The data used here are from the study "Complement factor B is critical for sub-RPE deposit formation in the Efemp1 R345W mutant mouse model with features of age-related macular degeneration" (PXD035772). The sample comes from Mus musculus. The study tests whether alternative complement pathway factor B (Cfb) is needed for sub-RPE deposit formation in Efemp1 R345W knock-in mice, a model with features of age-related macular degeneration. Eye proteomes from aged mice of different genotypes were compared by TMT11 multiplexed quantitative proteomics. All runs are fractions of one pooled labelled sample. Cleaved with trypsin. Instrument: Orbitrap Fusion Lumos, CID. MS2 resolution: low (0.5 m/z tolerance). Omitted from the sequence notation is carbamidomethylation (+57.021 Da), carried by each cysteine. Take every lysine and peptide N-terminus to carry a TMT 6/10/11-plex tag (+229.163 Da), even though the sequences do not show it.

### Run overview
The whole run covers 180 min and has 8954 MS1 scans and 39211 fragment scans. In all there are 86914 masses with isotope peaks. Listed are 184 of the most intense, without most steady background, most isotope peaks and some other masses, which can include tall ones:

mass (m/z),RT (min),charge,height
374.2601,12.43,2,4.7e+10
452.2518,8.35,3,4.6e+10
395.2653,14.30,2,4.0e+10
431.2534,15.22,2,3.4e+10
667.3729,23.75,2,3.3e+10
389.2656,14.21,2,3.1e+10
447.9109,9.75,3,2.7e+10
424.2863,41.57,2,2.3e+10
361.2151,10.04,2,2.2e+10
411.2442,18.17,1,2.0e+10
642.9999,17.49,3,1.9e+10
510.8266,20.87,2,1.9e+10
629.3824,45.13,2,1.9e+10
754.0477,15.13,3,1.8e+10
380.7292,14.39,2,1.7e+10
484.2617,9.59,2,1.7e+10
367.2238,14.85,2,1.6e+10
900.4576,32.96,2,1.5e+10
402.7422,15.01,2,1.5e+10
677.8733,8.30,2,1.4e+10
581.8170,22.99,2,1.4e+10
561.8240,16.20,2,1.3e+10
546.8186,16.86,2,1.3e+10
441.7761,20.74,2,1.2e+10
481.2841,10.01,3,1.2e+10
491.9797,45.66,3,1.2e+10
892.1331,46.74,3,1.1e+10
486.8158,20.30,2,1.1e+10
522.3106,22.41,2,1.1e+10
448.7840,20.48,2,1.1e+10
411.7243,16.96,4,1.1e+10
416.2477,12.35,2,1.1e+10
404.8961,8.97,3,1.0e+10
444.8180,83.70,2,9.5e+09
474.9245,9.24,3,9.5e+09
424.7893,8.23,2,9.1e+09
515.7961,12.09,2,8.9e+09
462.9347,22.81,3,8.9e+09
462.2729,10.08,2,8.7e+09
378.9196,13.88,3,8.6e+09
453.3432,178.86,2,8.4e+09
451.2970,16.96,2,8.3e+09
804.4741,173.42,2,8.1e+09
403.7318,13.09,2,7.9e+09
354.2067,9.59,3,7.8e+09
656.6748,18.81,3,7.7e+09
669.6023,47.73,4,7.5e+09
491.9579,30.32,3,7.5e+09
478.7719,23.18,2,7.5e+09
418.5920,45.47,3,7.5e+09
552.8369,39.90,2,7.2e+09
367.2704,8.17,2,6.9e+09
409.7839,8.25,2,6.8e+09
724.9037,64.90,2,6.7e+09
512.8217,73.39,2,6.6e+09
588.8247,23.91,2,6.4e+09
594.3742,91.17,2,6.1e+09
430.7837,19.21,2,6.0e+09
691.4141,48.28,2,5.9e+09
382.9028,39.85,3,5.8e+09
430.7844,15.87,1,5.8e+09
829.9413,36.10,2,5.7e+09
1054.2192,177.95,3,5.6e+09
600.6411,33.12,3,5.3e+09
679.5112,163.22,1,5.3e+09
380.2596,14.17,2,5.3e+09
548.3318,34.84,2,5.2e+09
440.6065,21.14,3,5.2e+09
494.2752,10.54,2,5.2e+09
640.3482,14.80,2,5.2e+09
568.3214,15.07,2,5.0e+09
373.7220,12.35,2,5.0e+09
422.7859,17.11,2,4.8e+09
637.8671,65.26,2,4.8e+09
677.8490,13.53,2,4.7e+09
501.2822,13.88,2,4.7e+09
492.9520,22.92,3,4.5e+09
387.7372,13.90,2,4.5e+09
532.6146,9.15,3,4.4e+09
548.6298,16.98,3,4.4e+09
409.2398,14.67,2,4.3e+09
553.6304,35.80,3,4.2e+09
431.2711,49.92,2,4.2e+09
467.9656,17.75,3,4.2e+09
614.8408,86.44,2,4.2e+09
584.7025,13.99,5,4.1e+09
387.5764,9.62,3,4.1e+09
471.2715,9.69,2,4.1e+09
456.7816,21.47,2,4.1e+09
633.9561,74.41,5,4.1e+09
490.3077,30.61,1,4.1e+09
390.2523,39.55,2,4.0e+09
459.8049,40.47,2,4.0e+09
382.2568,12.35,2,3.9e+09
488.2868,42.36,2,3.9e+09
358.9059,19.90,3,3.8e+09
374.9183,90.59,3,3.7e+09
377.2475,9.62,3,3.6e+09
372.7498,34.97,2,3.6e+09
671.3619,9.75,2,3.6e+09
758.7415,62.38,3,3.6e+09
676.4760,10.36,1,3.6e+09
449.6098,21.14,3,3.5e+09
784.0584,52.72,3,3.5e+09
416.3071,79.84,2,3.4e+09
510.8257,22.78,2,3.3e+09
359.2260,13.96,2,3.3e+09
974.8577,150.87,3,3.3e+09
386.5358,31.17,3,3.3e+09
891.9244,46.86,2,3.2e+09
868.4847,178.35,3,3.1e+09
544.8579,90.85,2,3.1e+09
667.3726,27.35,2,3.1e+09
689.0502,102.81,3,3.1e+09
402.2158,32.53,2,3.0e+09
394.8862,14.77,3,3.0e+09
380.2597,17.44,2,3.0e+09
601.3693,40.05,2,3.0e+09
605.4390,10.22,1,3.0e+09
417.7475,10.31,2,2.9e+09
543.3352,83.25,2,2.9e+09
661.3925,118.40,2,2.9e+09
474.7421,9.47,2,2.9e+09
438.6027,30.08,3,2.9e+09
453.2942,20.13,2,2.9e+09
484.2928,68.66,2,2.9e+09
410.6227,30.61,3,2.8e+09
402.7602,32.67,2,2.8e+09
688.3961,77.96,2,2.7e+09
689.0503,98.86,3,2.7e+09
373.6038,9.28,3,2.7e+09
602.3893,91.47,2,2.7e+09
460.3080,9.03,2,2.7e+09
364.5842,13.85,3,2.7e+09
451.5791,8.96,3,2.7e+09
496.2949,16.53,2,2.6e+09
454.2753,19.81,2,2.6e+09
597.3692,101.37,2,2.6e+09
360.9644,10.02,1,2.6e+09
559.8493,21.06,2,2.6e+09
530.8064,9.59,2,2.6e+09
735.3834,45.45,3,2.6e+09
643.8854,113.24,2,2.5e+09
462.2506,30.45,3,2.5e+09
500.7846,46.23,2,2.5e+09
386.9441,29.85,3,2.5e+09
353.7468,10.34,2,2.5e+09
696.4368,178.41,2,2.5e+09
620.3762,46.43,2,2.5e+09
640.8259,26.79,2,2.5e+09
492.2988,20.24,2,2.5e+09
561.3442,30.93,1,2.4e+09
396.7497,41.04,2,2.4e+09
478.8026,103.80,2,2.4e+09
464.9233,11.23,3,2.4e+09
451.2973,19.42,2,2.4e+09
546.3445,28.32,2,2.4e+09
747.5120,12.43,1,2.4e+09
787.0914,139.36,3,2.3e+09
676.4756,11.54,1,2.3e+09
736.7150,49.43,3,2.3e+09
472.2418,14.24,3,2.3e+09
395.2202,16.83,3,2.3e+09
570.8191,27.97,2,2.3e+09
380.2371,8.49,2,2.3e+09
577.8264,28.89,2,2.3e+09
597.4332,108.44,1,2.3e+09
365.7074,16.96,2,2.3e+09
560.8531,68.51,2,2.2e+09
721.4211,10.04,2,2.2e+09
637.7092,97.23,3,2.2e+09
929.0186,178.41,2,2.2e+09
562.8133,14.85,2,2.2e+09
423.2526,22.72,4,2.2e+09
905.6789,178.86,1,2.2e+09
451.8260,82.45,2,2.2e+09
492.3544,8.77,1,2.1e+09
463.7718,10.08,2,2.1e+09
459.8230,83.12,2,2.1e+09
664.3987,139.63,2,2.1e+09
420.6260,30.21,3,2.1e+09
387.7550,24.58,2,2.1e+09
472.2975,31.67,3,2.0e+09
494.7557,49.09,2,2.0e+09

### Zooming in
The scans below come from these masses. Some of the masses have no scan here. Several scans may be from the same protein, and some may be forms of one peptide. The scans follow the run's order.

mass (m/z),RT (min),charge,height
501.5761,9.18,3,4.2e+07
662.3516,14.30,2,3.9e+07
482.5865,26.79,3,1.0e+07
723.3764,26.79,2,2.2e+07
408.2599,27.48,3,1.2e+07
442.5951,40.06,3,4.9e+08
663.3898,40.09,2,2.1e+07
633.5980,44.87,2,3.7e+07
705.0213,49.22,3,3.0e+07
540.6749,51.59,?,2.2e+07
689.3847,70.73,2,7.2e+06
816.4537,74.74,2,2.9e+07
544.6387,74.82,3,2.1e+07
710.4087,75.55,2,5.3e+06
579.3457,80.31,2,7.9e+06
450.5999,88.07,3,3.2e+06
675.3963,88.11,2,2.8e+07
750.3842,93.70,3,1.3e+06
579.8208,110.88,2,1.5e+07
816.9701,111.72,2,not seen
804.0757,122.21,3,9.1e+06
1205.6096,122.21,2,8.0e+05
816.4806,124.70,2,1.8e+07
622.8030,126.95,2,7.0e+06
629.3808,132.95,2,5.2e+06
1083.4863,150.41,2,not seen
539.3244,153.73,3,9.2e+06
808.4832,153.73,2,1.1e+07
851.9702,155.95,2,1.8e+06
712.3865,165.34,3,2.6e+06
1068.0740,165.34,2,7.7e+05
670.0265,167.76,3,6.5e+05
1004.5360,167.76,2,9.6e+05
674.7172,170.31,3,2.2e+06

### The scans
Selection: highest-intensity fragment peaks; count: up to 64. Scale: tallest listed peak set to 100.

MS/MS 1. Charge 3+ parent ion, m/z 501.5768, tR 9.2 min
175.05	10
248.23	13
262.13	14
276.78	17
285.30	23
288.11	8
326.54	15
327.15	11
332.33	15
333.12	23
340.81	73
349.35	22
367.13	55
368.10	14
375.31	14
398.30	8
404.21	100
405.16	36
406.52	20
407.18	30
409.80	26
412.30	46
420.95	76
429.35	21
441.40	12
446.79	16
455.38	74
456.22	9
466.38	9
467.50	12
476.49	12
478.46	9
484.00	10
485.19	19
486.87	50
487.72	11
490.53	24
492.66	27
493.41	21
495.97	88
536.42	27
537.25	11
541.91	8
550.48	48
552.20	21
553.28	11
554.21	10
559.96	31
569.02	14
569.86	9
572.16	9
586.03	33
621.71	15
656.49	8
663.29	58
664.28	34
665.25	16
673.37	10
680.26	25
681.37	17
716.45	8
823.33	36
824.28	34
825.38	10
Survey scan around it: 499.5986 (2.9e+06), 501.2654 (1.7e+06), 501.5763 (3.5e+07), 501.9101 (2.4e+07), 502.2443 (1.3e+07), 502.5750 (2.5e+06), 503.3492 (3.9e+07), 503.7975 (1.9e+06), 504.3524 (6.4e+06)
Fragment assignments: 175.05 is y1 +R, 262.13 is y2 +S, 333.12 is y3 +A, 404.21 is y4 +A, 663.29 is y6 +CV, 332.33 is y6++, 823.33 is y7 +C, 412.30 is y7++, 476.49 is y8++ +Q, 569.02 is y10++ +QG, 367.13 is b1 +H, 248.23 is b2++ +Q, 552.20 is b3 +G, 276.78 is b3++, 680.26 is b4 +Q, 340.81 is b4++, 420.95 is b5++ +C, 550.48 is b7++ +CV, 586.03 is b8++ +A, 621.71 is b9++ +A, 656.49 is b10-NH3++, 368.10 is b1 13C, 405.16 is y4 13C
Leading candidate: HQGQCCVAASR
Confidence: 99%

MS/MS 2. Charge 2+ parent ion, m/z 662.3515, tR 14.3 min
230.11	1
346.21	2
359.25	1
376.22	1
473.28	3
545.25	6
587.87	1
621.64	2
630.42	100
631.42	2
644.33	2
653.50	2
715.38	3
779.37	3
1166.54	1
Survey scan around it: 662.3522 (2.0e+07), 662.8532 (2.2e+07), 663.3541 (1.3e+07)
Fragment assignments: 376.22 is y1 +K, 779.37 is y4 +M[Oxidation]QQ, 545.25 is b3 +EAD, 653.50 is prec-H2O++
Leading candidate: EADM[Oxidation]QQK
Confidence: 90%

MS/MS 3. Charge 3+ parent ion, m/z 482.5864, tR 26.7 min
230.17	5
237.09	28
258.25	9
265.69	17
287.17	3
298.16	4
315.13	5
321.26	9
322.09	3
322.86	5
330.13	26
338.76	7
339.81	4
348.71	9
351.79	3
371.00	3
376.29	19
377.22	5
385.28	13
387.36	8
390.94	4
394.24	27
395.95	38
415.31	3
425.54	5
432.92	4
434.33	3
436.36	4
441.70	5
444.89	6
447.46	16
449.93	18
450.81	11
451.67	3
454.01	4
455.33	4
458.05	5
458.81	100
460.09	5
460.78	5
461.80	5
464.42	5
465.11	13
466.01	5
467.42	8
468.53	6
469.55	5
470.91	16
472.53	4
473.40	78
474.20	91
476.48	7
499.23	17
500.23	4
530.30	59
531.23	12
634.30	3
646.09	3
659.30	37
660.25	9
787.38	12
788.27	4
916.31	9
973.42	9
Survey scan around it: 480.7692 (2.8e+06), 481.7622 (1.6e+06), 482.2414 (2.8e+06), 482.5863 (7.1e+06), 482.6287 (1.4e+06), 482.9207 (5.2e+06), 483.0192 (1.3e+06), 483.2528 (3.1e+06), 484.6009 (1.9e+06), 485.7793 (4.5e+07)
Fragment assignments: 376.29 is y1 +K, 473.40 is y2 +P, 237.09 is y2++, 530.30 is y3 +G, 265.69 is y3++, 474.20 is y6++ +CQE, 287.17 is b1 +G, 499.23 is b3 +PD, 916.31 is b6 +CQE, 458.81 is b6++, 973.42 is b7 +G, 455.33 is y2-H2O, 449.93 is b6-H2O++, 321.26 is b4-H2O++ or y4-H2O++, 330.13 is y4++ or b4++, 385.28 is b5-H2O++ or y5-H2O++, 394.24 is y5++ or b5++, 659.30 is b4 or y4, 787.38 is y5 or b5, 377.22 is y1 13C, 500.23 is b3 13C, 531.23 is y3 13C
Leading candidate: GPDCQEGPK
Confidence: 99%

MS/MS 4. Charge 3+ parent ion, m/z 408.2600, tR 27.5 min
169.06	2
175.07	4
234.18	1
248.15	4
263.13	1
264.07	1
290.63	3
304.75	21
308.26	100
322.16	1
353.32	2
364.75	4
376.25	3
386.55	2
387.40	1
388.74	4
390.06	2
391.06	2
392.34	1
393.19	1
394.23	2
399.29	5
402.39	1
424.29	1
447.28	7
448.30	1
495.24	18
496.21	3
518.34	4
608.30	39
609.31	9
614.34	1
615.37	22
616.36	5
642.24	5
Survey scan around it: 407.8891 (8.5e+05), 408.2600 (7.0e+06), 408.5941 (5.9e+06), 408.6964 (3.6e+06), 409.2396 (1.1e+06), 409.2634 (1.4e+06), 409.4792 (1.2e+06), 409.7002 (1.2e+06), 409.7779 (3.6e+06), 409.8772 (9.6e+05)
Fragment assignments: 376.25 is y1 +K, 447.28 is y2 +A, 518.34 is y3 +A, 615.37 is y4 +P, 308.26 is y4++, 364.75 is y5++ +I, 495.24 is b2 +QH, 248.15 is b2++, 608.30 is b3 +I, 304.75 is b3++, 388.74 is b5++ +PA, 448.30 is y2 13C, 496.21 is b2 13C, 609.31 is b3 13C, 616.36 is y4 13C
Leading candidate: QHIPAAK
Confidence: 99%

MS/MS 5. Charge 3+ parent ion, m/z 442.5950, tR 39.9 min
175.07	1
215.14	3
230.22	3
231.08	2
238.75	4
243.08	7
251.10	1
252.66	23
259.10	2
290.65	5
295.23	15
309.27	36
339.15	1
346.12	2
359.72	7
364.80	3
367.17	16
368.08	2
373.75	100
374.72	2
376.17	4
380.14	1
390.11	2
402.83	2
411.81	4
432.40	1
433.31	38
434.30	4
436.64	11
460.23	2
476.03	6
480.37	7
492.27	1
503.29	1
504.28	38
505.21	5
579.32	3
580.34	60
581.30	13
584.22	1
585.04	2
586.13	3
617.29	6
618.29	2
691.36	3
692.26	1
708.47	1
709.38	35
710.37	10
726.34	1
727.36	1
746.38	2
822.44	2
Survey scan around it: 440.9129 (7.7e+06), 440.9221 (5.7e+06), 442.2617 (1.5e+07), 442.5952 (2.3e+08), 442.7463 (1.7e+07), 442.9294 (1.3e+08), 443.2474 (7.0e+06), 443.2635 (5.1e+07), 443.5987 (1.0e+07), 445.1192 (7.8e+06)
Fragment assignments: 376.17 is y1 +K, 433.31 is y2 +G, 580.34 is y3 +F, 290.65 is y3++, 709.38 is y4 +E, 822.44 is y5 +L, 411.81 is y5++, 480.37 is y6++ +H, 367.17 is b1 +H, 504.28 is b2 +H, 252.66 is b2++, 617.29 is b3 +L, 309.27 is b3++, 746.38 is b4 +E, 373.75 is b4++, 691.36 is y4-H2O, 402.83 is y5-H2O++, 364.80 is b4-H2O++, 436.64 is prec-H2O+++, 368.08 is b1 13C, 434.30 is y2 13C, 505.21 is b2 13C, 581.30 is y3 13C, 618.29 is b3 13C, 692.26 is y4-H2O 13C, 710.37 is y4 13C
Leading candidate: HHLEFGK
Confidence: 99%

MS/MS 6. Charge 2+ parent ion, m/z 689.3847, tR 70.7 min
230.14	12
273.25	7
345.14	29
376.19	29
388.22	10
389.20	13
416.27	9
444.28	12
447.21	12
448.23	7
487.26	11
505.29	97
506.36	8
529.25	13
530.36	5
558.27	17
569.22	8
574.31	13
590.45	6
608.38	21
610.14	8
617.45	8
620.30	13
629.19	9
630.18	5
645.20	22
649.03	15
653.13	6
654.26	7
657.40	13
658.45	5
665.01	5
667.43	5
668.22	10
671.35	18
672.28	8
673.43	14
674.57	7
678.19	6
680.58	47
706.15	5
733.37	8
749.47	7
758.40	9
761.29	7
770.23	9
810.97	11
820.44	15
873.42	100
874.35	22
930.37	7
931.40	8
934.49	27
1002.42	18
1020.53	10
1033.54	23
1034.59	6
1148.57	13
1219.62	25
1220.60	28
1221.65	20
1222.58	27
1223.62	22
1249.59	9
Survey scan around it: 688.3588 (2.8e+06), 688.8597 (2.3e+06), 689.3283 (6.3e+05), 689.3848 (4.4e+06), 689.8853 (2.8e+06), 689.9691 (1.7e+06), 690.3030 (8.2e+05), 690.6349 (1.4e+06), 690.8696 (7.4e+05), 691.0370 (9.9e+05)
Fragment assignments: 376.19 is y1 +K, 505.29 is y2 +E, 620.30 is y3 +D, 733.37 is y4 +L, 820.44 is y5 +S, 934.49 is y6 +N, 1033.54 is y7 +V, 345.14 is b1 +D, 444.28 is b2 +V, 558.27 is b3 +N, 645.20 is b4 +S, 758.40 is b5 +L, 873.42 is b6 +D, 1002.42 is b7 +E, 487.26 is y2-H2O, 416.27 is a2, 680.58 is prec-H2O++, 506.36 is y2 13C, 874.35 is b6 13C, 1034.59 is y7 13C
Leading candidate: DVNSLDEK
Confidence: 99%

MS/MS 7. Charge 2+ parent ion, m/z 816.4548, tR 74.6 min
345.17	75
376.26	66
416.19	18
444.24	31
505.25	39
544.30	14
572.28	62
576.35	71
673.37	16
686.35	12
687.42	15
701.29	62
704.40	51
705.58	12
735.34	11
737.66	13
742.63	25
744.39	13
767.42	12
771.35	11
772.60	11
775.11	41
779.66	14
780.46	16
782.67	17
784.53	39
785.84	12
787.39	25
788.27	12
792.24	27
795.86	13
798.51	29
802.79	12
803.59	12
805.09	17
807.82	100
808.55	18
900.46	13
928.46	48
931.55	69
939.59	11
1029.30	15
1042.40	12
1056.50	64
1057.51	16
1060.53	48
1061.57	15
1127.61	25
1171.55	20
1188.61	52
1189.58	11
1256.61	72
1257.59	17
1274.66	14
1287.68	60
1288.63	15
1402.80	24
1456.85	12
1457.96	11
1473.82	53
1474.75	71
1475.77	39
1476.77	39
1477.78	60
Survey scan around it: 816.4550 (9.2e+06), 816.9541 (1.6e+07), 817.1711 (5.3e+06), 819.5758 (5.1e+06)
Fragment assignments: 376.26 is y1 +K, 505.25 is y2 +E, 576.35 is y3 +A, 704.40 is y4 +Q, 931.55 is y6 +NL, 1060.53 is y7 +E, 1188.61 is y8 +Q, 1287.68 is y9 +V, 345.17 is b1 +D, 444.24 is b2 +V, 572.28 is b3 +Q, 701.29 is b4 +E, 928.46 is b6 +NL, 1056.50 is b7 +Q, 1127.61 is b8 +A, 1256.61 is b9 +E, 686.35 is y4-H2O, 687.42 is y4-NH3, 1171.55 is y8-NH3, 416.19 is a2, 544.30 is a3, 673.37 is a4, 787.39 is a5, 900.46 is a6, 705.58 is y4 13C, 1057.51 is b7 13C, 1061.57 is y7 13C, 1189.58 is y8 13C, 1257.59 is b9 13C, 1288.63 is y9 13C
Leading candidate: DVQENLQAEK
Confidence: 99%

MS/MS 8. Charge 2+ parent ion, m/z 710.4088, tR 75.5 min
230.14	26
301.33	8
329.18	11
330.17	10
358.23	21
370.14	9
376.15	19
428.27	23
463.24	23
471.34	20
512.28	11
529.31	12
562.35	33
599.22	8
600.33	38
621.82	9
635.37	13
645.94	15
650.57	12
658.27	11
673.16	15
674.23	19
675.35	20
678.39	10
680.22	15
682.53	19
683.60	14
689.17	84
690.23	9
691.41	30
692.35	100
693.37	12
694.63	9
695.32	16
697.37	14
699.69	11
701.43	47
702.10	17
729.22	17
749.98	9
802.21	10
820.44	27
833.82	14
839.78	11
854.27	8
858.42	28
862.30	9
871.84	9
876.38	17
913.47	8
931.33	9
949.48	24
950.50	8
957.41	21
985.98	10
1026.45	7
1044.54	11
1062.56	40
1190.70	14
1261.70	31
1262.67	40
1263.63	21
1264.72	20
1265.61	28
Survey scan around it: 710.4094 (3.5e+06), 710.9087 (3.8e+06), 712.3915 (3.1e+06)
Fragment assignments: 376.15 is y1 +K, 463.24 is y2 +S, 562.35 is y3 +V, 691.41 is y4 +E, 820.44 is y5 +E, 949.48 is y6 +E, 1062.56 is y7 +L, 358.23 is b1 +Q, 471.34 is b2 +L, 600.33 is b3 +E, 858.42 is b5 +EE, 957.41 is b6 +V, 1044.54 is b7 +S, 1026.45 is b7-H2O, 701.43 is prec-H2O++, 950.50 is y6 13C
Leading candidate: QLEEEVSK
Confidence: 99%

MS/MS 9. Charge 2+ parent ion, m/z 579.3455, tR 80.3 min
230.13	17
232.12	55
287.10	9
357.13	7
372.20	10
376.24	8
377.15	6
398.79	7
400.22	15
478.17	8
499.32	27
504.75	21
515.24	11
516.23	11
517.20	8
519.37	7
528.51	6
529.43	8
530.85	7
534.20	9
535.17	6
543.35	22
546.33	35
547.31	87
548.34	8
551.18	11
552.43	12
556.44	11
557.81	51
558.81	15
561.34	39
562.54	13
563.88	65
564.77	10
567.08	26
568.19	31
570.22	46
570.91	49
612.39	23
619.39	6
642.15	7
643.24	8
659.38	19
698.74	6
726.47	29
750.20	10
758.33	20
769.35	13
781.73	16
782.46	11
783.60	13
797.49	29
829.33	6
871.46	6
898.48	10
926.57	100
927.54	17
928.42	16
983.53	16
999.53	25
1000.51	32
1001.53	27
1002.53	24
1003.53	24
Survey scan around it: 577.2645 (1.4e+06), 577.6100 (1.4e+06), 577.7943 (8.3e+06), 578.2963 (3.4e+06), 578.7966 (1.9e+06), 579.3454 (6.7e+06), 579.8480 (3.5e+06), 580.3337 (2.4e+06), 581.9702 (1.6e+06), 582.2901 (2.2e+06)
Fragment assignments: 232.12 is y2 +GR, 546.33 is y5 +NAE, 659.38 is y6 +L, 758.33 is y7 +V, 871.46 is y8 +L, 287.10 is b1 +G, 400.22 is b2 +L, 499.32 is b3 +V, 612.39 is b4 +L, 726.47 is b5 +N, 797.49 is b6 +A, 926.57 is b7 +E, 983.53 is b8 +G, 372.20 is a2, 570.22 is prec-H2O++, 927.54 is b7 13C
Leading candidate: GLVLNAEGR
Confidence: 99%

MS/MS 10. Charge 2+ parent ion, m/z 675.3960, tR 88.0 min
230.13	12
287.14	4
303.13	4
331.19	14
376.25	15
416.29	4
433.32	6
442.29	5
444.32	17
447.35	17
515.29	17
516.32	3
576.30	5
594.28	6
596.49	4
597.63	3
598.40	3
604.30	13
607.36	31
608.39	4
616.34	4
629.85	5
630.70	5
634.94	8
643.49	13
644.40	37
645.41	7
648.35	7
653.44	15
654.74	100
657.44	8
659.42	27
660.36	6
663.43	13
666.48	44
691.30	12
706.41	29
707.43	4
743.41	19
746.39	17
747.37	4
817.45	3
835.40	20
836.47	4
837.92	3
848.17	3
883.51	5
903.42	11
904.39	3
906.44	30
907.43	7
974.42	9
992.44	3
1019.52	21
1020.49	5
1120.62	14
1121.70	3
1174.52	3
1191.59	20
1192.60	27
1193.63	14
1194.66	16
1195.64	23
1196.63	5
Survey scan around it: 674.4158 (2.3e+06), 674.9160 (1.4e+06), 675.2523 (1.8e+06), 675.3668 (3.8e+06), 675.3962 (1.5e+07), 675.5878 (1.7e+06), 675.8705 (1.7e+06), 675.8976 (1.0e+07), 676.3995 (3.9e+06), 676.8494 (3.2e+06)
Fragment assignments: 376.25 is y1 +K, 447.35 is y2 +A, 607.36 is y3 +C, 706.41 is y4 +V, 835.40 is y5 +E, 906.44 is y6 +A, 1019.52 is y7 +L, 331.19 is b1 +T, 444.32 is b2 +L, 515.29 is b3 +A, 644.40 is b4 +E, 743.41 is b5 +V, 903.42 is b6 +C, 974.42 is b7 +A, 817.45 is y5-H2O, 303.13 is a1, 416.29 is a2, 616.34 is a4, 666.48 is prec-H2O++, 516.32 is b3 13C, 608.39 is y3 13C, 645.41 is b4 13C, 707.43 is y4 13C, 836.47 is y5 13C, 904.39 is b6 13C, 907.43 is y6 13C, 1020.49 is y7 13C
Leading candidate: TLAEVCAK
Confidence: 99%

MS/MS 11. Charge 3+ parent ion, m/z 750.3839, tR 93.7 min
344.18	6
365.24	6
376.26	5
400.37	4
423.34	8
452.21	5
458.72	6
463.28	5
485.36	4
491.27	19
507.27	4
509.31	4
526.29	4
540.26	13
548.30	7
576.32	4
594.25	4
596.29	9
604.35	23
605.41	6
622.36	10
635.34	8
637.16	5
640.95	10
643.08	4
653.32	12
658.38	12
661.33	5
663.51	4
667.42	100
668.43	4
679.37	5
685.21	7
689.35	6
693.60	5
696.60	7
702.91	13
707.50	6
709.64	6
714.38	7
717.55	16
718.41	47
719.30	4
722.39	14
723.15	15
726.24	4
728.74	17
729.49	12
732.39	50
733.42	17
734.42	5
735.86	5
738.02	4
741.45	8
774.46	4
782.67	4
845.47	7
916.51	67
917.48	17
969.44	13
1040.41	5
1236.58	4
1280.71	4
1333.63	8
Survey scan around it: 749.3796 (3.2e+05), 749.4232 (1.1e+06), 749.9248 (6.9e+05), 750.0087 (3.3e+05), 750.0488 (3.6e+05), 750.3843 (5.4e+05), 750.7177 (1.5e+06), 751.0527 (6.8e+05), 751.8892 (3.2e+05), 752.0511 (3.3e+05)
Fragment assignments: 376.26 is y1 +K, 491.27 is y2 +D, 969.44 is y6, 485.36 is y6++, 1040.41 is y7 +A, 1236.58 is y9 +PV, 1333.63 is y10 +P, 667.42 is y10++, 702.91 is y11++ +A, 661.33 is b4, 774.46 is b5 +I, 845.47 is b6 +A, 916.51 is b7 +A, 507.27 is b8++ +P, 1280.71 is b11 +PVA, 640.95 is b11++, 658.38 is y10-H2O++, 729.49 is y12-H2O++, 596.29 is b10-H2O++, 917.48 is b7 13C
Leading candidate: QSESIAAPPVASEDM[Oxidation]DK
Confidence: 99%

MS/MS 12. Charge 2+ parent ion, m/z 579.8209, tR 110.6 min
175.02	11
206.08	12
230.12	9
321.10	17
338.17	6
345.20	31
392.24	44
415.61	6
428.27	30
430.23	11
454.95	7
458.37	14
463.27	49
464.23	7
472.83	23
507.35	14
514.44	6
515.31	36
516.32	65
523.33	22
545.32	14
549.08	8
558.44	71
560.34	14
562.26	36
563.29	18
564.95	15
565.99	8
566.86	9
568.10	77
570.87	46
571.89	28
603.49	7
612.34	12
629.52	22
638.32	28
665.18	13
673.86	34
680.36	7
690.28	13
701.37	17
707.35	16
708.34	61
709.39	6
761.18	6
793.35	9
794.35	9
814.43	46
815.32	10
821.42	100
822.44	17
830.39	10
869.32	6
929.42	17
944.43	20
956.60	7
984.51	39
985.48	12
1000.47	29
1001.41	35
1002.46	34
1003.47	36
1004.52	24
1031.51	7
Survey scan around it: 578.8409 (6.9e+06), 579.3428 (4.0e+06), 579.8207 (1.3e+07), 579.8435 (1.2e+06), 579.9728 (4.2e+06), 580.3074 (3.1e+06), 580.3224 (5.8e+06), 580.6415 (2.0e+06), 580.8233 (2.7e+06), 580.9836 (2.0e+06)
Fragment assignments: 175.02 is y1 +R, 338.17 is y2 +Y, 701.37 is y5 +SYL, 814.43 is y6 +I, 345.20 is b1 +D, 458.37 is b2 +I, 545.32 is b3 +S, 708.34 is b4 +Y, 821.42 is b5 +L, 984.51 is b6 +Y, 321.10 is y2-NH3, 690.28 is b4-H2O, 430.23 is a2, 680.36 is a4, 956.60 is a6, 570.87 is prec-H2O++, 709.39 is b4 13C, 815.32 is y6 13C, 822.44 is b5 13C, 985.48 is b6 13C
Leading candidate: DISYLYR
Confidence: 95%

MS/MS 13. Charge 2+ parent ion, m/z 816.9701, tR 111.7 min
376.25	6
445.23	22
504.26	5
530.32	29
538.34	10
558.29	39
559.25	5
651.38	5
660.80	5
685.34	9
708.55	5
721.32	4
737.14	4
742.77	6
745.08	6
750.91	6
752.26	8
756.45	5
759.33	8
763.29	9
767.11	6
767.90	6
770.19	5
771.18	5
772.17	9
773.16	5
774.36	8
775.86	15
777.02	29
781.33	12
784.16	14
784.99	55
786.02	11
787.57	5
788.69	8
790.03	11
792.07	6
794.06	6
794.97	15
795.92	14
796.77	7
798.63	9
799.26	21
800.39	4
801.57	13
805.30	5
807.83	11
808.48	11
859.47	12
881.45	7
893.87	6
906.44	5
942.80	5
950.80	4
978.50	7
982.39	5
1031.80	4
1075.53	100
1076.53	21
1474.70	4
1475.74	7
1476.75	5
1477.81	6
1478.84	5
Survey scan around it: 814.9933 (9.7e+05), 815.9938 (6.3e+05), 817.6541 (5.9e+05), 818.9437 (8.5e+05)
Fragment assignments: 376.25 is y1 +K, 504.26 is y2 +Q, 651.38 is y3 +F, 978.50 is y6 +PET, 1075.53 is y7 +P, 538.34 is y7++, 445.23 is b2 +TN, 558.29 is b3 +I, 982.39 is b7, 530.32 is a3, 807.83 is prec-H2O++, 559.25 is b3 13C, 1076.53 is y7 13C
Leading candidate: TNIPPETFQK
Confidence: 99%

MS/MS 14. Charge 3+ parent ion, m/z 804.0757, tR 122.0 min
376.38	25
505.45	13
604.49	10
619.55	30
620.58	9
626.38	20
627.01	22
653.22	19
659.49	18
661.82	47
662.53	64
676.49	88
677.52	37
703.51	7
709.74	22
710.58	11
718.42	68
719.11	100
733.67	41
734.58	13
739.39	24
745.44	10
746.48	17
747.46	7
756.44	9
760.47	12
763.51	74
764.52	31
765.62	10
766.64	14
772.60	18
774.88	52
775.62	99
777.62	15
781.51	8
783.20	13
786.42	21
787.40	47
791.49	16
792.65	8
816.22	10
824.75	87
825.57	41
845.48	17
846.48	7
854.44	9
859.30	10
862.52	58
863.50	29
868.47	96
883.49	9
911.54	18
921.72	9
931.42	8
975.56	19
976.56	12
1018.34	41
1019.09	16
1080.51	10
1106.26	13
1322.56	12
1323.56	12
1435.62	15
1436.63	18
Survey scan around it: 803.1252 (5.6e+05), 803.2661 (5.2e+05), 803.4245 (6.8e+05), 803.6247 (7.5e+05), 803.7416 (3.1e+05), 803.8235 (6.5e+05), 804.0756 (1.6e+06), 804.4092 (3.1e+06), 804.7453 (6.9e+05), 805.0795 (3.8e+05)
Fragment assignments: 376.38 is y1 +K, 505.45 is y2 +E, 619.55 is y3 +N, 676.49 is y4 +G, 763.51 is y5 +S, 862.52 is y6 +V, 975.56 is y7 +I, 1080.51 is b8, 626.38 is b10++ +NG, 1322.56 is b11 +A, 661.82 is b11++, 1435.62 is b12 +L, 718.42 is b12++, 774.88 is b13++ +I, 824.75 is b14++ +V, 1018.34 is b18++, 659.49 is y4-NH3, 745.44 is y5-H2O, 746.48 is y5-NH3, 620.58 is y3 13C, 677.52 is y4 13C, 764.52 is y5 13C, 863.50 is y6 13C, 976.56 is y7 13C, 1323.56 is b11 13C
Leading candidate: DGTDDPSYNGALIVSGNEK
Confidence: 99%

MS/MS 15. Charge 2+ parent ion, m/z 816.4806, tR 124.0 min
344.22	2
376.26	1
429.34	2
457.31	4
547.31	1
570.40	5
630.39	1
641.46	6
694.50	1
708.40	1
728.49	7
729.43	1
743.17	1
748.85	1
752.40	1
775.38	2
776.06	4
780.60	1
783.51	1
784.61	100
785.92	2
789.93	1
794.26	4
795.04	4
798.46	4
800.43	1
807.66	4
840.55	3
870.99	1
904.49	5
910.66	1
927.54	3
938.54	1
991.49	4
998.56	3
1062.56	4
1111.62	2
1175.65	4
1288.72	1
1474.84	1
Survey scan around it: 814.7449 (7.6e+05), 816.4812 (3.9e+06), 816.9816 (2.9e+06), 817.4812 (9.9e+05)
Fragment assignments: 376.26 is y1 +K, 547.31 is y3 +NG, 904.49 is y6 +PIM[Oxidation], 991.49 is y7 +S, 1062.56 is y8 +A, 1175.65 is y9 +L, 344.22 is b1 +N, 457.31 is b2 +I, 570.40 is b3 +L, 641.46 is b4 +A, 728.49 is b5 +S, 429.34 is a2, 729.43 is b5 13C
Leading candidate: NILASPIM[Oxidation]NGK
Confidence: 99%

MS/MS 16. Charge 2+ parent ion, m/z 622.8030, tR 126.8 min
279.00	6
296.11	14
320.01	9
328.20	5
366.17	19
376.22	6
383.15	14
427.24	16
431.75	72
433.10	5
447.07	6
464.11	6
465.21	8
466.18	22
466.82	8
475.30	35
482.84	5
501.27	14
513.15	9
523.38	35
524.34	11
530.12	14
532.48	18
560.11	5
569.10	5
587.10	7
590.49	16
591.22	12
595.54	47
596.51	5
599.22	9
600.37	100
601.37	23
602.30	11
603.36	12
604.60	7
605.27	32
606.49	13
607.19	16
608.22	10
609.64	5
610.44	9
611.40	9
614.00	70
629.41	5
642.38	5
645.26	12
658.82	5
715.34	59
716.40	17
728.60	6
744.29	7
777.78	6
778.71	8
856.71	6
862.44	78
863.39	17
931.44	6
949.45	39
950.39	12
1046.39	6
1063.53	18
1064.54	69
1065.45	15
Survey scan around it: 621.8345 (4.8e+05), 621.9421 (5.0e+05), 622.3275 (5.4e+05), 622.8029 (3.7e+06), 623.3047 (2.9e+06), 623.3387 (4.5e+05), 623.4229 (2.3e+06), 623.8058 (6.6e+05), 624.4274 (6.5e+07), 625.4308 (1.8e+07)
Fragment assignments: 296.11 is y2 +NY, 383.15 is y3 +S, 530.12 is y4 +F, 645.26 is y5 +D, 744.29 is y6 +V, 501.27 is b3 +EAA, 600.37 is b4 +V, 715.34 is b5 +D, 862.44 is b6 +F, 949.45 is b7 +S, 1063.53 is b8 +N, 279.00 is y2-NH3, 366.17 is y3-NH3, 513.15 is y4-NH3, 931.44 is b7-H2O, 1046.39 is b8-NH3, 614.00 is prec-H2O++, 601.37 is b4 13C, 716.40 is b5 13C, 863.39 is b6 13C, 950.39 is b7 13C
Leading candidate: EAAVDFSNY
Confidence: 99%

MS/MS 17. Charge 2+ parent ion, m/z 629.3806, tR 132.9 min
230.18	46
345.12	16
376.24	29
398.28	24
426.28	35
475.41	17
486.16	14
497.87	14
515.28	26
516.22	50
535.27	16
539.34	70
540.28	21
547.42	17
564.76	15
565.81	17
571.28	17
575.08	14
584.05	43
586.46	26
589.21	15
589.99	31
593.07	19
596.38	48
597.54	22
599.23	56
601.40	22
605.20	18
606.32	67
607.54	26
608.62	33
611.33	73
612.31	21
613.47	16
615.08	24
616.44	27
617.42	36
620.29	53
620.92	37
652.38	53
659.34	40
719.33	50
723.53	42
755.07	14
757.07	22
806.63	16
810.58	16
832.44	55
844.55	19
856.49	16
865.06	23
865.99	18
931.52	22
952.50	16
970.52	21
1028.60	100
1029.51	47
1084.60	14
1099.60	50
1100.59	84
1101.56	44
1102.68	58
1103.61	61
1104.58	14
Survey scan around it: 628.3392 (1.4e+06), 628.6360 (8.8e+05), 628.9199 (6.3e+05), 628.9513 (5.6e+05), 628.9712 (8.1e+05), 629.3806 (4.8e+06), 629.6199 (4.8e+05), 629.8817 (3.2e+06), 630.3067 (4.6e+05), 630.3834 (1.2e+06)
Fragment assignments: 535.27 is y4, 606.32 is y5 +A, 719.33 is y6 +I, 832.44 is y7 +I, 931.52 is y8 +V, 426.28 is b2 +PV, 539.34 is b3 +I, 652.38 is b4 +I, 723.53 is b5 +A, 810.58 is b6 +S, 970.52 is b7 +C, 589.21 is y5-NH3, 952.50 is b7-H2O, 398.28 is a2, 620.29 is prec-H2O++, 540.28 is b3 13C
Leading candidate: PVIIASCLR
Confidence: 99%

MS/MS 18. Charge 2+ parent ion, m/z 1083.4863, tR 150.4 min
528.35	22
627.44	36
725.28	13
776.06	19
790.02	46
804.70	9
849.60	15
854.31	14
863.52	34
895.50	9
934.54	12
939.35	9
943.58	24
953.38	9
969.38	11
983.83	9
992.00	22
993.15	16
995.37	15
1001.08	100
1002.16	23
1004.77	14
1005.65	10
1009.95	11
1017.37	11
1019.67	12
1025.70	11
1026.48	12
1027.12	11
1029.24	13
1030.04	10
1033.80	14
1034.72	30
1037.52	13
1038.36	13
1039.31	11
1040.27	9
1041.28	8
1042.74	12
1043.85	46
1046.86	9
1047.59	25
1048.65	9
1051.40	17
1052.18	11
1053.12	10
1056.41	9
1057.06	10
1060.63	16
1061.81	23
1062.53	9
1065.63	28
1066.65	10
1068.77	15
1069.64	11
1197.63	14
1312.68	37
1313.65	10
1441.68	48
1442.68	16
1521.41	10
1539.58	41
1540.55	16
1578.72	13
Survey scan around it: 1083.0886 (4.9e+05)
Fragment assignments: 725.28 is y5, 854.31 is y6 +E, 969.38 is y7 +D, 1539.58 is y12, 528.35 is b3 +IAN, 627.44 is b4 +V, 1197.63 is b9, 1312.68 is b10 +D, 1441.68 is b11 +E, 1578.72 is b12 +H, 790.02 is b12++, 863.52 is b13++ +F, 1001.08 is b15++ +CD, 1313.65 is b10 13C, 1540.55 is y12 13C
Leading candidate: IANVPNTEEDEHFCDF
Confidence: 99%

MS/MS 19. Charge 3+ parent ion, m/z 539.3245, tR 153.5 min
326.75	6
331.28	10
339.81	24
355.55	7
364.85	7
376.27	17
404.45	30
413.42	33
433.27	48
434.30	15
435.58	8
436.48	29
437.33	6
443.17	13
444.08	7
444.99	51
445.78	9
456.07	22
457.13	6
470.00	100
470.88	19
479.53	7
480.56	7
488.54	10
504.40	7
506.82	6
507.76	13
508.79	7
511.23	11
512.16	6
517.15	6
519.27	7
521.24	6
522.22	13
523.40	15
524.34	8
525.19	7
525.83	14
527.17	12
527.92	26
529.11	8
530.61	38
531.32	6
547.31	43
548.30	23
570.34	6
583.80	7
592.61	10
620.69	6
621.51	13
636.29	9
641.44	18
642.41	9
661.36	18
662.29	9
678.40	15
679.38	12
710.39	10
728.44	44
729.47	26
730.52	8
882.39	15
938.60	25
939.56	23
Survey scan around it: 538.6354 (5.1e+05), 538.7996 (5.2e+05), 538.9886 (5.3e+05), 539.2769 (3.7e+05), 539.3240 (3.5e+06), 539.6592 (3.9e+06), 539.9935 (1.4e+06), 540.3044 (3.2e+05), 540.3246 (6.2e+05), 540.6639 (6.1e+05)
Relative to scan 15, this peptide measures about 15.99 Da lighter. The peaks in common include scan 15's b3, b4, b5, y1 and y3.
Fragment assignments: 376.27 is y1 +K, 433.27 is y2 +G, 547.31 is y3 +N, 678.40 is y4 +M, 339.81 is y4++, 444.99 is y6++ +PI, 488.54 is y7++ +S, 570.34 is b3 +NIL, 641.44 is b4 +A, 728.44 is b5 +S, 364.85 is b5++, 413.42 is b6++ +P, 938.60 is b7 +I, 470.00 is b7++, 592.61 is b9++ +MN, 661.36 is y4-NH3, 710.39 is b5-H2O, 404.45 is b6-H2O++, 434.30 is y2 13C, 642.41 is b4 13C, 662.29 is y4-NH3 13C, 729.47 is b5 13C
Leading candidate: NILASPIMNGK
Confidence: 99%

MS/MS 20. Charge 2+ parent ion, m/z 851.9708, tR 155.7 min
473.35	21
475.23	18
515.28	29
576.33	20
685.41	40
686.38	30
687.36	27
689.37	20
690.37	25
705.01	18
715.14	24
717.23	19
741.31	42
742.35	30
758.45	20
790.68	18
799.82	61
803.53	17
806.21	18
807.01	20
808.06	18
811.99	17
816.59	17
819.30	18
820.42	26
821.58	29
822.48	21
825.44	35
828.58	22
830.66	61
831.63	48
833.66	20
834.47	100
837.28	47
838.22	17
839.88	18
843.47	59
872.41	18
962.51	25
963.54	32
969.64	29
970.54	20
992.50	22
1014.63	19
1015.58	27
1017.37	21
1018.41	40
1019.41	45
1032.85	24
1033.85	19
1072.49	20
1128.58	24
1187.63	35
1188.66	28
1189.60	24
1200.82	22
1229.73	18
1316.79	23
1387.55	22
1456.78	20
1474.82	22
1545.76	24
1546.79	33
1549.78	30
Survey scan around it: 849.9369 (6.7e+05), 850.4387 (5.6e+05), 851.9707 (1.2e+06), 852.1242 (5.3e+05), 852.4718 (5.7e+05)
Fragment assignments: 515.28 is y5, 741.31 is y7 +PE, 1014.63 is y9 +CL, 475.23 is b3 +SAS, 576.33 is b4 +T, 689.37 is b5 +L, 962.51 is b7 +CL
Leading candidate: SASTLCLPEVGLAR
Confidence: 90%

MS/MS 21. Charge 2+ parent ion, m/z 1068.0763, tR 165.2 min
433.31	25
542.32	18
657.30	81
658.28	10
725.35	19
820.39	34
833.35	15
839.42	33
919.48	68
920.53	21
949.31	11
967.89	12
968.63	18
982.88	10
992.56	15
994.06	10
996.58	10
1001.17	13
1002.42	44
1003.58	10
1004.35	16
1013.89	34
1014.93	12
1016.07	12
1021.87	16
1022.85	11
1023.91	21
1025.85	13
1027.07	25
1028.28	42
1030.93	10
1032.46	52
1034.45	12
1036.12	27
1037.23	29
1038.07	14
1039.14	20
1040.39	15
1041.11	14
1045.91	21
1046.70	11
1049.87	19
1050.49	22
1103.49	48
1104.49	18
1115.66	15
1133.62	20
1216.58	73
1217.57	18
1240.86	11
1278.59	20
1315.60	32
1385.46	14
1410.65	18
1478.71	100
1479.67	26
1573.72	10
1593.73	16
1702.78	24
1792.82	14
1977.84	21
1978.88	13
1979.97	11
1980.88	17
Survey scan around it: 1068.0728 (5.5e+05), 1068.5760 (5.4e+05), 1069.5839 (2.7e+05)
Fragment assignments: 433.31 is y2 +GK, 725.35 is y4 +YE, 839.42 is y5 +N, 1002.42 is y6 +Y, 1103.49 is y7 +T, 1216.58 is y8 +L, 1315.60 is y9 +V, 1478.71 is y10 +Y, 1593.73 is y11 +D, 1792.82 is y13 +AQ, 542.32 is b3 +LAQ, 657.30 is b4 +D, 820.39 is b5 +Y, 919.48 is b6 +V, 1032.46 is b7 +L, 1133.62 is b8 +T, 1410.65 is b10 +YN, 1573.72 is b11 +Y, 1702.78 is b12 +E, 1115.66 is b8-H2O, 1278.59 is b9-H2O, 658.28 is b4 13C, 920.53 is b6 13C, 1003.58 is y6 13C, 1104.49 is y7 13C, 1217.57 is y8 13C, 1479.67 is y10 13C
Leading candidate: LAQDYVLTYNYEGK
Confidence: 99%

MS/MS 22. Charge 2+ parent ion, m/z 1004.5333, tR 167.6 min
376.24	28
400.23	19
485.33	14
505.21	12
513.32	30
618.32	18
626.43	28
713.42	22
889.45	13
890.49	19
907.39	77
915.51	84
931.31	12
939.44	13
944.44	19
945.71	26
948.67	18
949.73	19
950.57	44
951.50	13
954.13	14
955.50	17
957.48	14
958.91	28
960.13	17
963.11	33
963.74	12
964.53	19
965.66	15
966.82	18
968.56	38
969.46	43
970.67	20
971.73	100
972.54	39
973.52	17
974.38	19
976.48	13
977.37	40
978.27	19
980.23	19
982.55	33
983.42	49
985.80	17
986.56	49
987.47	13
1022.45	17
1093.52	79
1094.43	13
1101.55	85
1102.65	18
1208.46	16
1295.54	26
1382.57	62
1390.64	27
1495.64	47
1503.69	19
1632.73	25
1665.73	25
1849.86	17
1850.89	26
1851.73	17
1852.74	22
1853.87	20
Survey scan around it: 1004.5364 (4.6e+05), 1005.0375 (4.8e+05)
Fragment assignments: 376.24 is y1 +K, 505.21 is y2 +E, 618.32 is y3 +I, 907.39 is y5 +CE, 1022.45 is y6 +D, 1093.52 is y7 +A, 1208.46 is y8 +D, 1295.54 is y9 +S, 1382.57 is y10 +S, 1495.64 is y11 +L, 1665.73 is y13 +GL, 400.23 is b2 +LG, 513.32 is b3 +L, 626.43 is b4 +L, 713.42 is b5 +S, 915.51 is b7 +SD, 986.56 is b8 +A, 1101.55 is b9 +D, 1390.64 is b11 +CE, 1503.69 is b12 +I, 1632.73 is b13 +E, 889.45 is y5-H2O, 890.49 is y5-NH3, 968.56 is b8-H2O, 485.33 is a3, 987.47 is b8 13C, 1094.43 is y7 13C, 1102.65 is b9 13C
Leading candidate: LGLLSSDADCEIEK
Confidence: 99%

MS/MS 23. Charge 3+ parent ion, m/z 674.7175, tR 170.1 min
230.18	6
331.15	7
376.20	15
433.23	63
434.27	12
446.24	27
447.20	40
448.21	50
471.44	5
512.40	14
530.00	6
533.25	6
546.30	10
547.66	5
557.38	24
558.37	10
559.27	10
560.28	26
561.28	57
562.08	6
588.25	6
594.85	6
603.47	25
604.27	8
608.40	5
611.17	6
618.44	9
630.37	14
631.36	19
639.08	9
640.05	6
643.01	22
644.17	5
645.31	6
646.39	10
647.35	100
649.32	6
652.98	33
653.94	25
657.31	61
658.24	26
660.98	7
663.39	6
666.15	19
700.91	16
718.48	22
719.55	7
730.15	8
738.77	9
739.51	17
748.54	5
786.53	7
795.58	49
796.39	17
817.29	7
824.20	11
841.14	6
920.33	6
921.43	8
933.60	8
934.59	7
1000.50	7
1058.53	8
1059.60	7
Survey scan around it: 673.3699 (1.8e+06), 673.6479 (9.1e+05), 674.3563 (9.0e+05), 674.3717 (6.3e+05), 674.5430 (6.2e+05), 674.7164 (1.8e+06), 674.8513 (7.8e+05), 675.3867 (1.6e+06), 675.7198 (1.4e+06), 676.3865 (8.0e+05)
Fragment assignments: 376.20 is y1 +K, 433.23 is y2 +G, 546.30 is y3 +I, 718.48 is y5 +GD, 817.29 is y6 +V, 561.28 is y9++ +GVM[Oxidation], 331.15 is b1 +T, 557.38 is b3 +LL, 1058.53 is b8, 530.00 is b8++, 603.47 is b9++ +M[Oxidation], 652.98 is b10++ +V, 738.77 is b12++ +GD, 795.58 is b13++ +I, 824.20 is b14++ +G, 471.44 is b7-H2O++, 786.53 is b13-H2O++, 434.27 is y2 13C, 558.37 is b3 13C, 719.55 is y5 13C
Leading candidate: TLLPM[Oxidation]TGVM[Oxidation]VGDIGK
Confidence: 99%

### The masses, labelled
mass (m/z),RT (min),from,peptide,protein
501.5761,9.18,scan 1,HQGQCCVAASR,Aldh1a1
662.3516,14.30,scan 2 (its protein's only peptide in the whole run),EADM[Oxidation]QQK,Dync1i1 (rests on one peptide)
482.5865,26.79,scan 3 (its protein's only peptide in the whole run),GPDCQEGPK,Emilin2 (rests on one peptide)
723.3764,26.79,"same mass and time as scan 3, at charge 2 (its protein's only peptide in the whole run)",GPDCQEGPK,Emilin2 (rests on one peptide)
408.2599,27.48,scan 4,QHIPAAK,Abca8b
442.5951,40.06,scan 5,HHLEFGK,Pde6a (or a close relative)
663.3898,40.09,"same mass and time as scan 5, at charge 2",HHLEFGK,Pde6a (or a close relative)
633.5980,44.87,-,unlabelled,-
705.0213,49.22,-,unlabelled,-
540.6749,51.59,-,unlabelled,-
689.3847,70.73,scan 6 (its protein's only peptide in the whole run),DVNSLDEK,Akap13 (rests on one peptide)
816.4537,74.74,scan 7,DVQENLQAEK,Pde6a
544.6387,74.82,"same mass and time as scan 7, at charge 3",DVQENLQAEK,Pde6a
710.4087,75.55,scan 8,QLEEEVSK,Rb1cc1
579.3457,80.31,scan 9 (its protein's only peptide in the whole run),GLVLNAEGR,Fndc1 (rests on one peptide)
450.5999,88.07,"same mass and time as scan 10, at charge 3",TLAEVCAK,Dsc2
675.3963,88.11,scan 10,TLAEVCAK,Dsc2
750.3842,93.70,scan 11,QSESIAAPPVASEDM[Oxidation]DK,Dmxl2
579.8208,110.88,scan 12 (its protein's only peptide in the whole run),DISYLYR,Folr1 (rests on one peptide)
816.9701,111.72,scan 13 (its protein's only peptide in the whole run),TNIPPETFQK,Asap1 (rests on one peptide)
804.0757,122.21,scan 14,DGTDDPSYNGALIVSGNEK,Abca8b
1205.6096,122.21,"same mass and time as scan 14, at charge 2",DGTDDPSYNGALIVSGNEK,Abca8b
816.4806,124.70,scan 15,NILASPIM[Oxidation]NGK,Pde6a
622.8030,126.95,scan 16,EAAVDFSNY,Pde6a
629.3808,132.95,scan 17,PVIIASCLR,Abca8b (or a close relative)
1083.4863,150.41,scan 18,IANVPNTEEDEHFCDF,Pde6a
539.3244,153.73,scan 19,NILASPIMNGK,Pde6a
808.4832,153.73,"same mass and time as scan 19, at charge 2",NILASPIMNGK,Pde6a
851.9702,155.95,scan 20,SASTLCLPEVGLAR,Rhpn2
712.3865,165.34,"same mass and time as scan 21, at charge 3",LAQDYVLTYNYEGK,Dsc2
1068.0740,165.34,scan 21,LAQDYVLTYNYEGK,Dsc2
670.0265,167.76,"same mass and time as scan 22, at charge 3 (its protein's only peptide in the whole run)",LGLLSSDADCEIEK,Ctnnal1 (rests on one peptide)
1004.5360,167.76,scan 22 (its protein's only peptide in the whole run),LGLLSSDADCEIEK,Ctnnal1 (rests on one peptide)
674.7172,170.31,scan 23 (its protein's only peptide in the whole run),TLLPM[Oxidation]TGVM[Oxidation]VGDIGK,Acox3 (rests on one peptide)

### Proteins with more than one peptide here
- Scans 4, 14 and 17: 3 peptides of ABC-type organic anion transporter ABCA8B (Abca8b, Q8K440). These scans cover residues 730-736, 946-964 and 1276-1284 of its 1620 residues. 1 of the peptides could also come from a close relative.
- Scans 5, 7, 15, 16, 18 and 19: 5 peptides of Rod cGMP-specific 3',5'-cyclic phosphodiesterase subunit alpha (Pde6a, P27664). These scans cover residues 41-49, 67-76, 150-165, 176-186 and 630-636 of its 859 residues. 1 of the peptides could also come from a close relative.
- Scans 10 and 21: 2 peptides of Desmocollin-2 (Dsc2, P55292). These scans cover residues 850-863 and 894-901 of its 902 residues.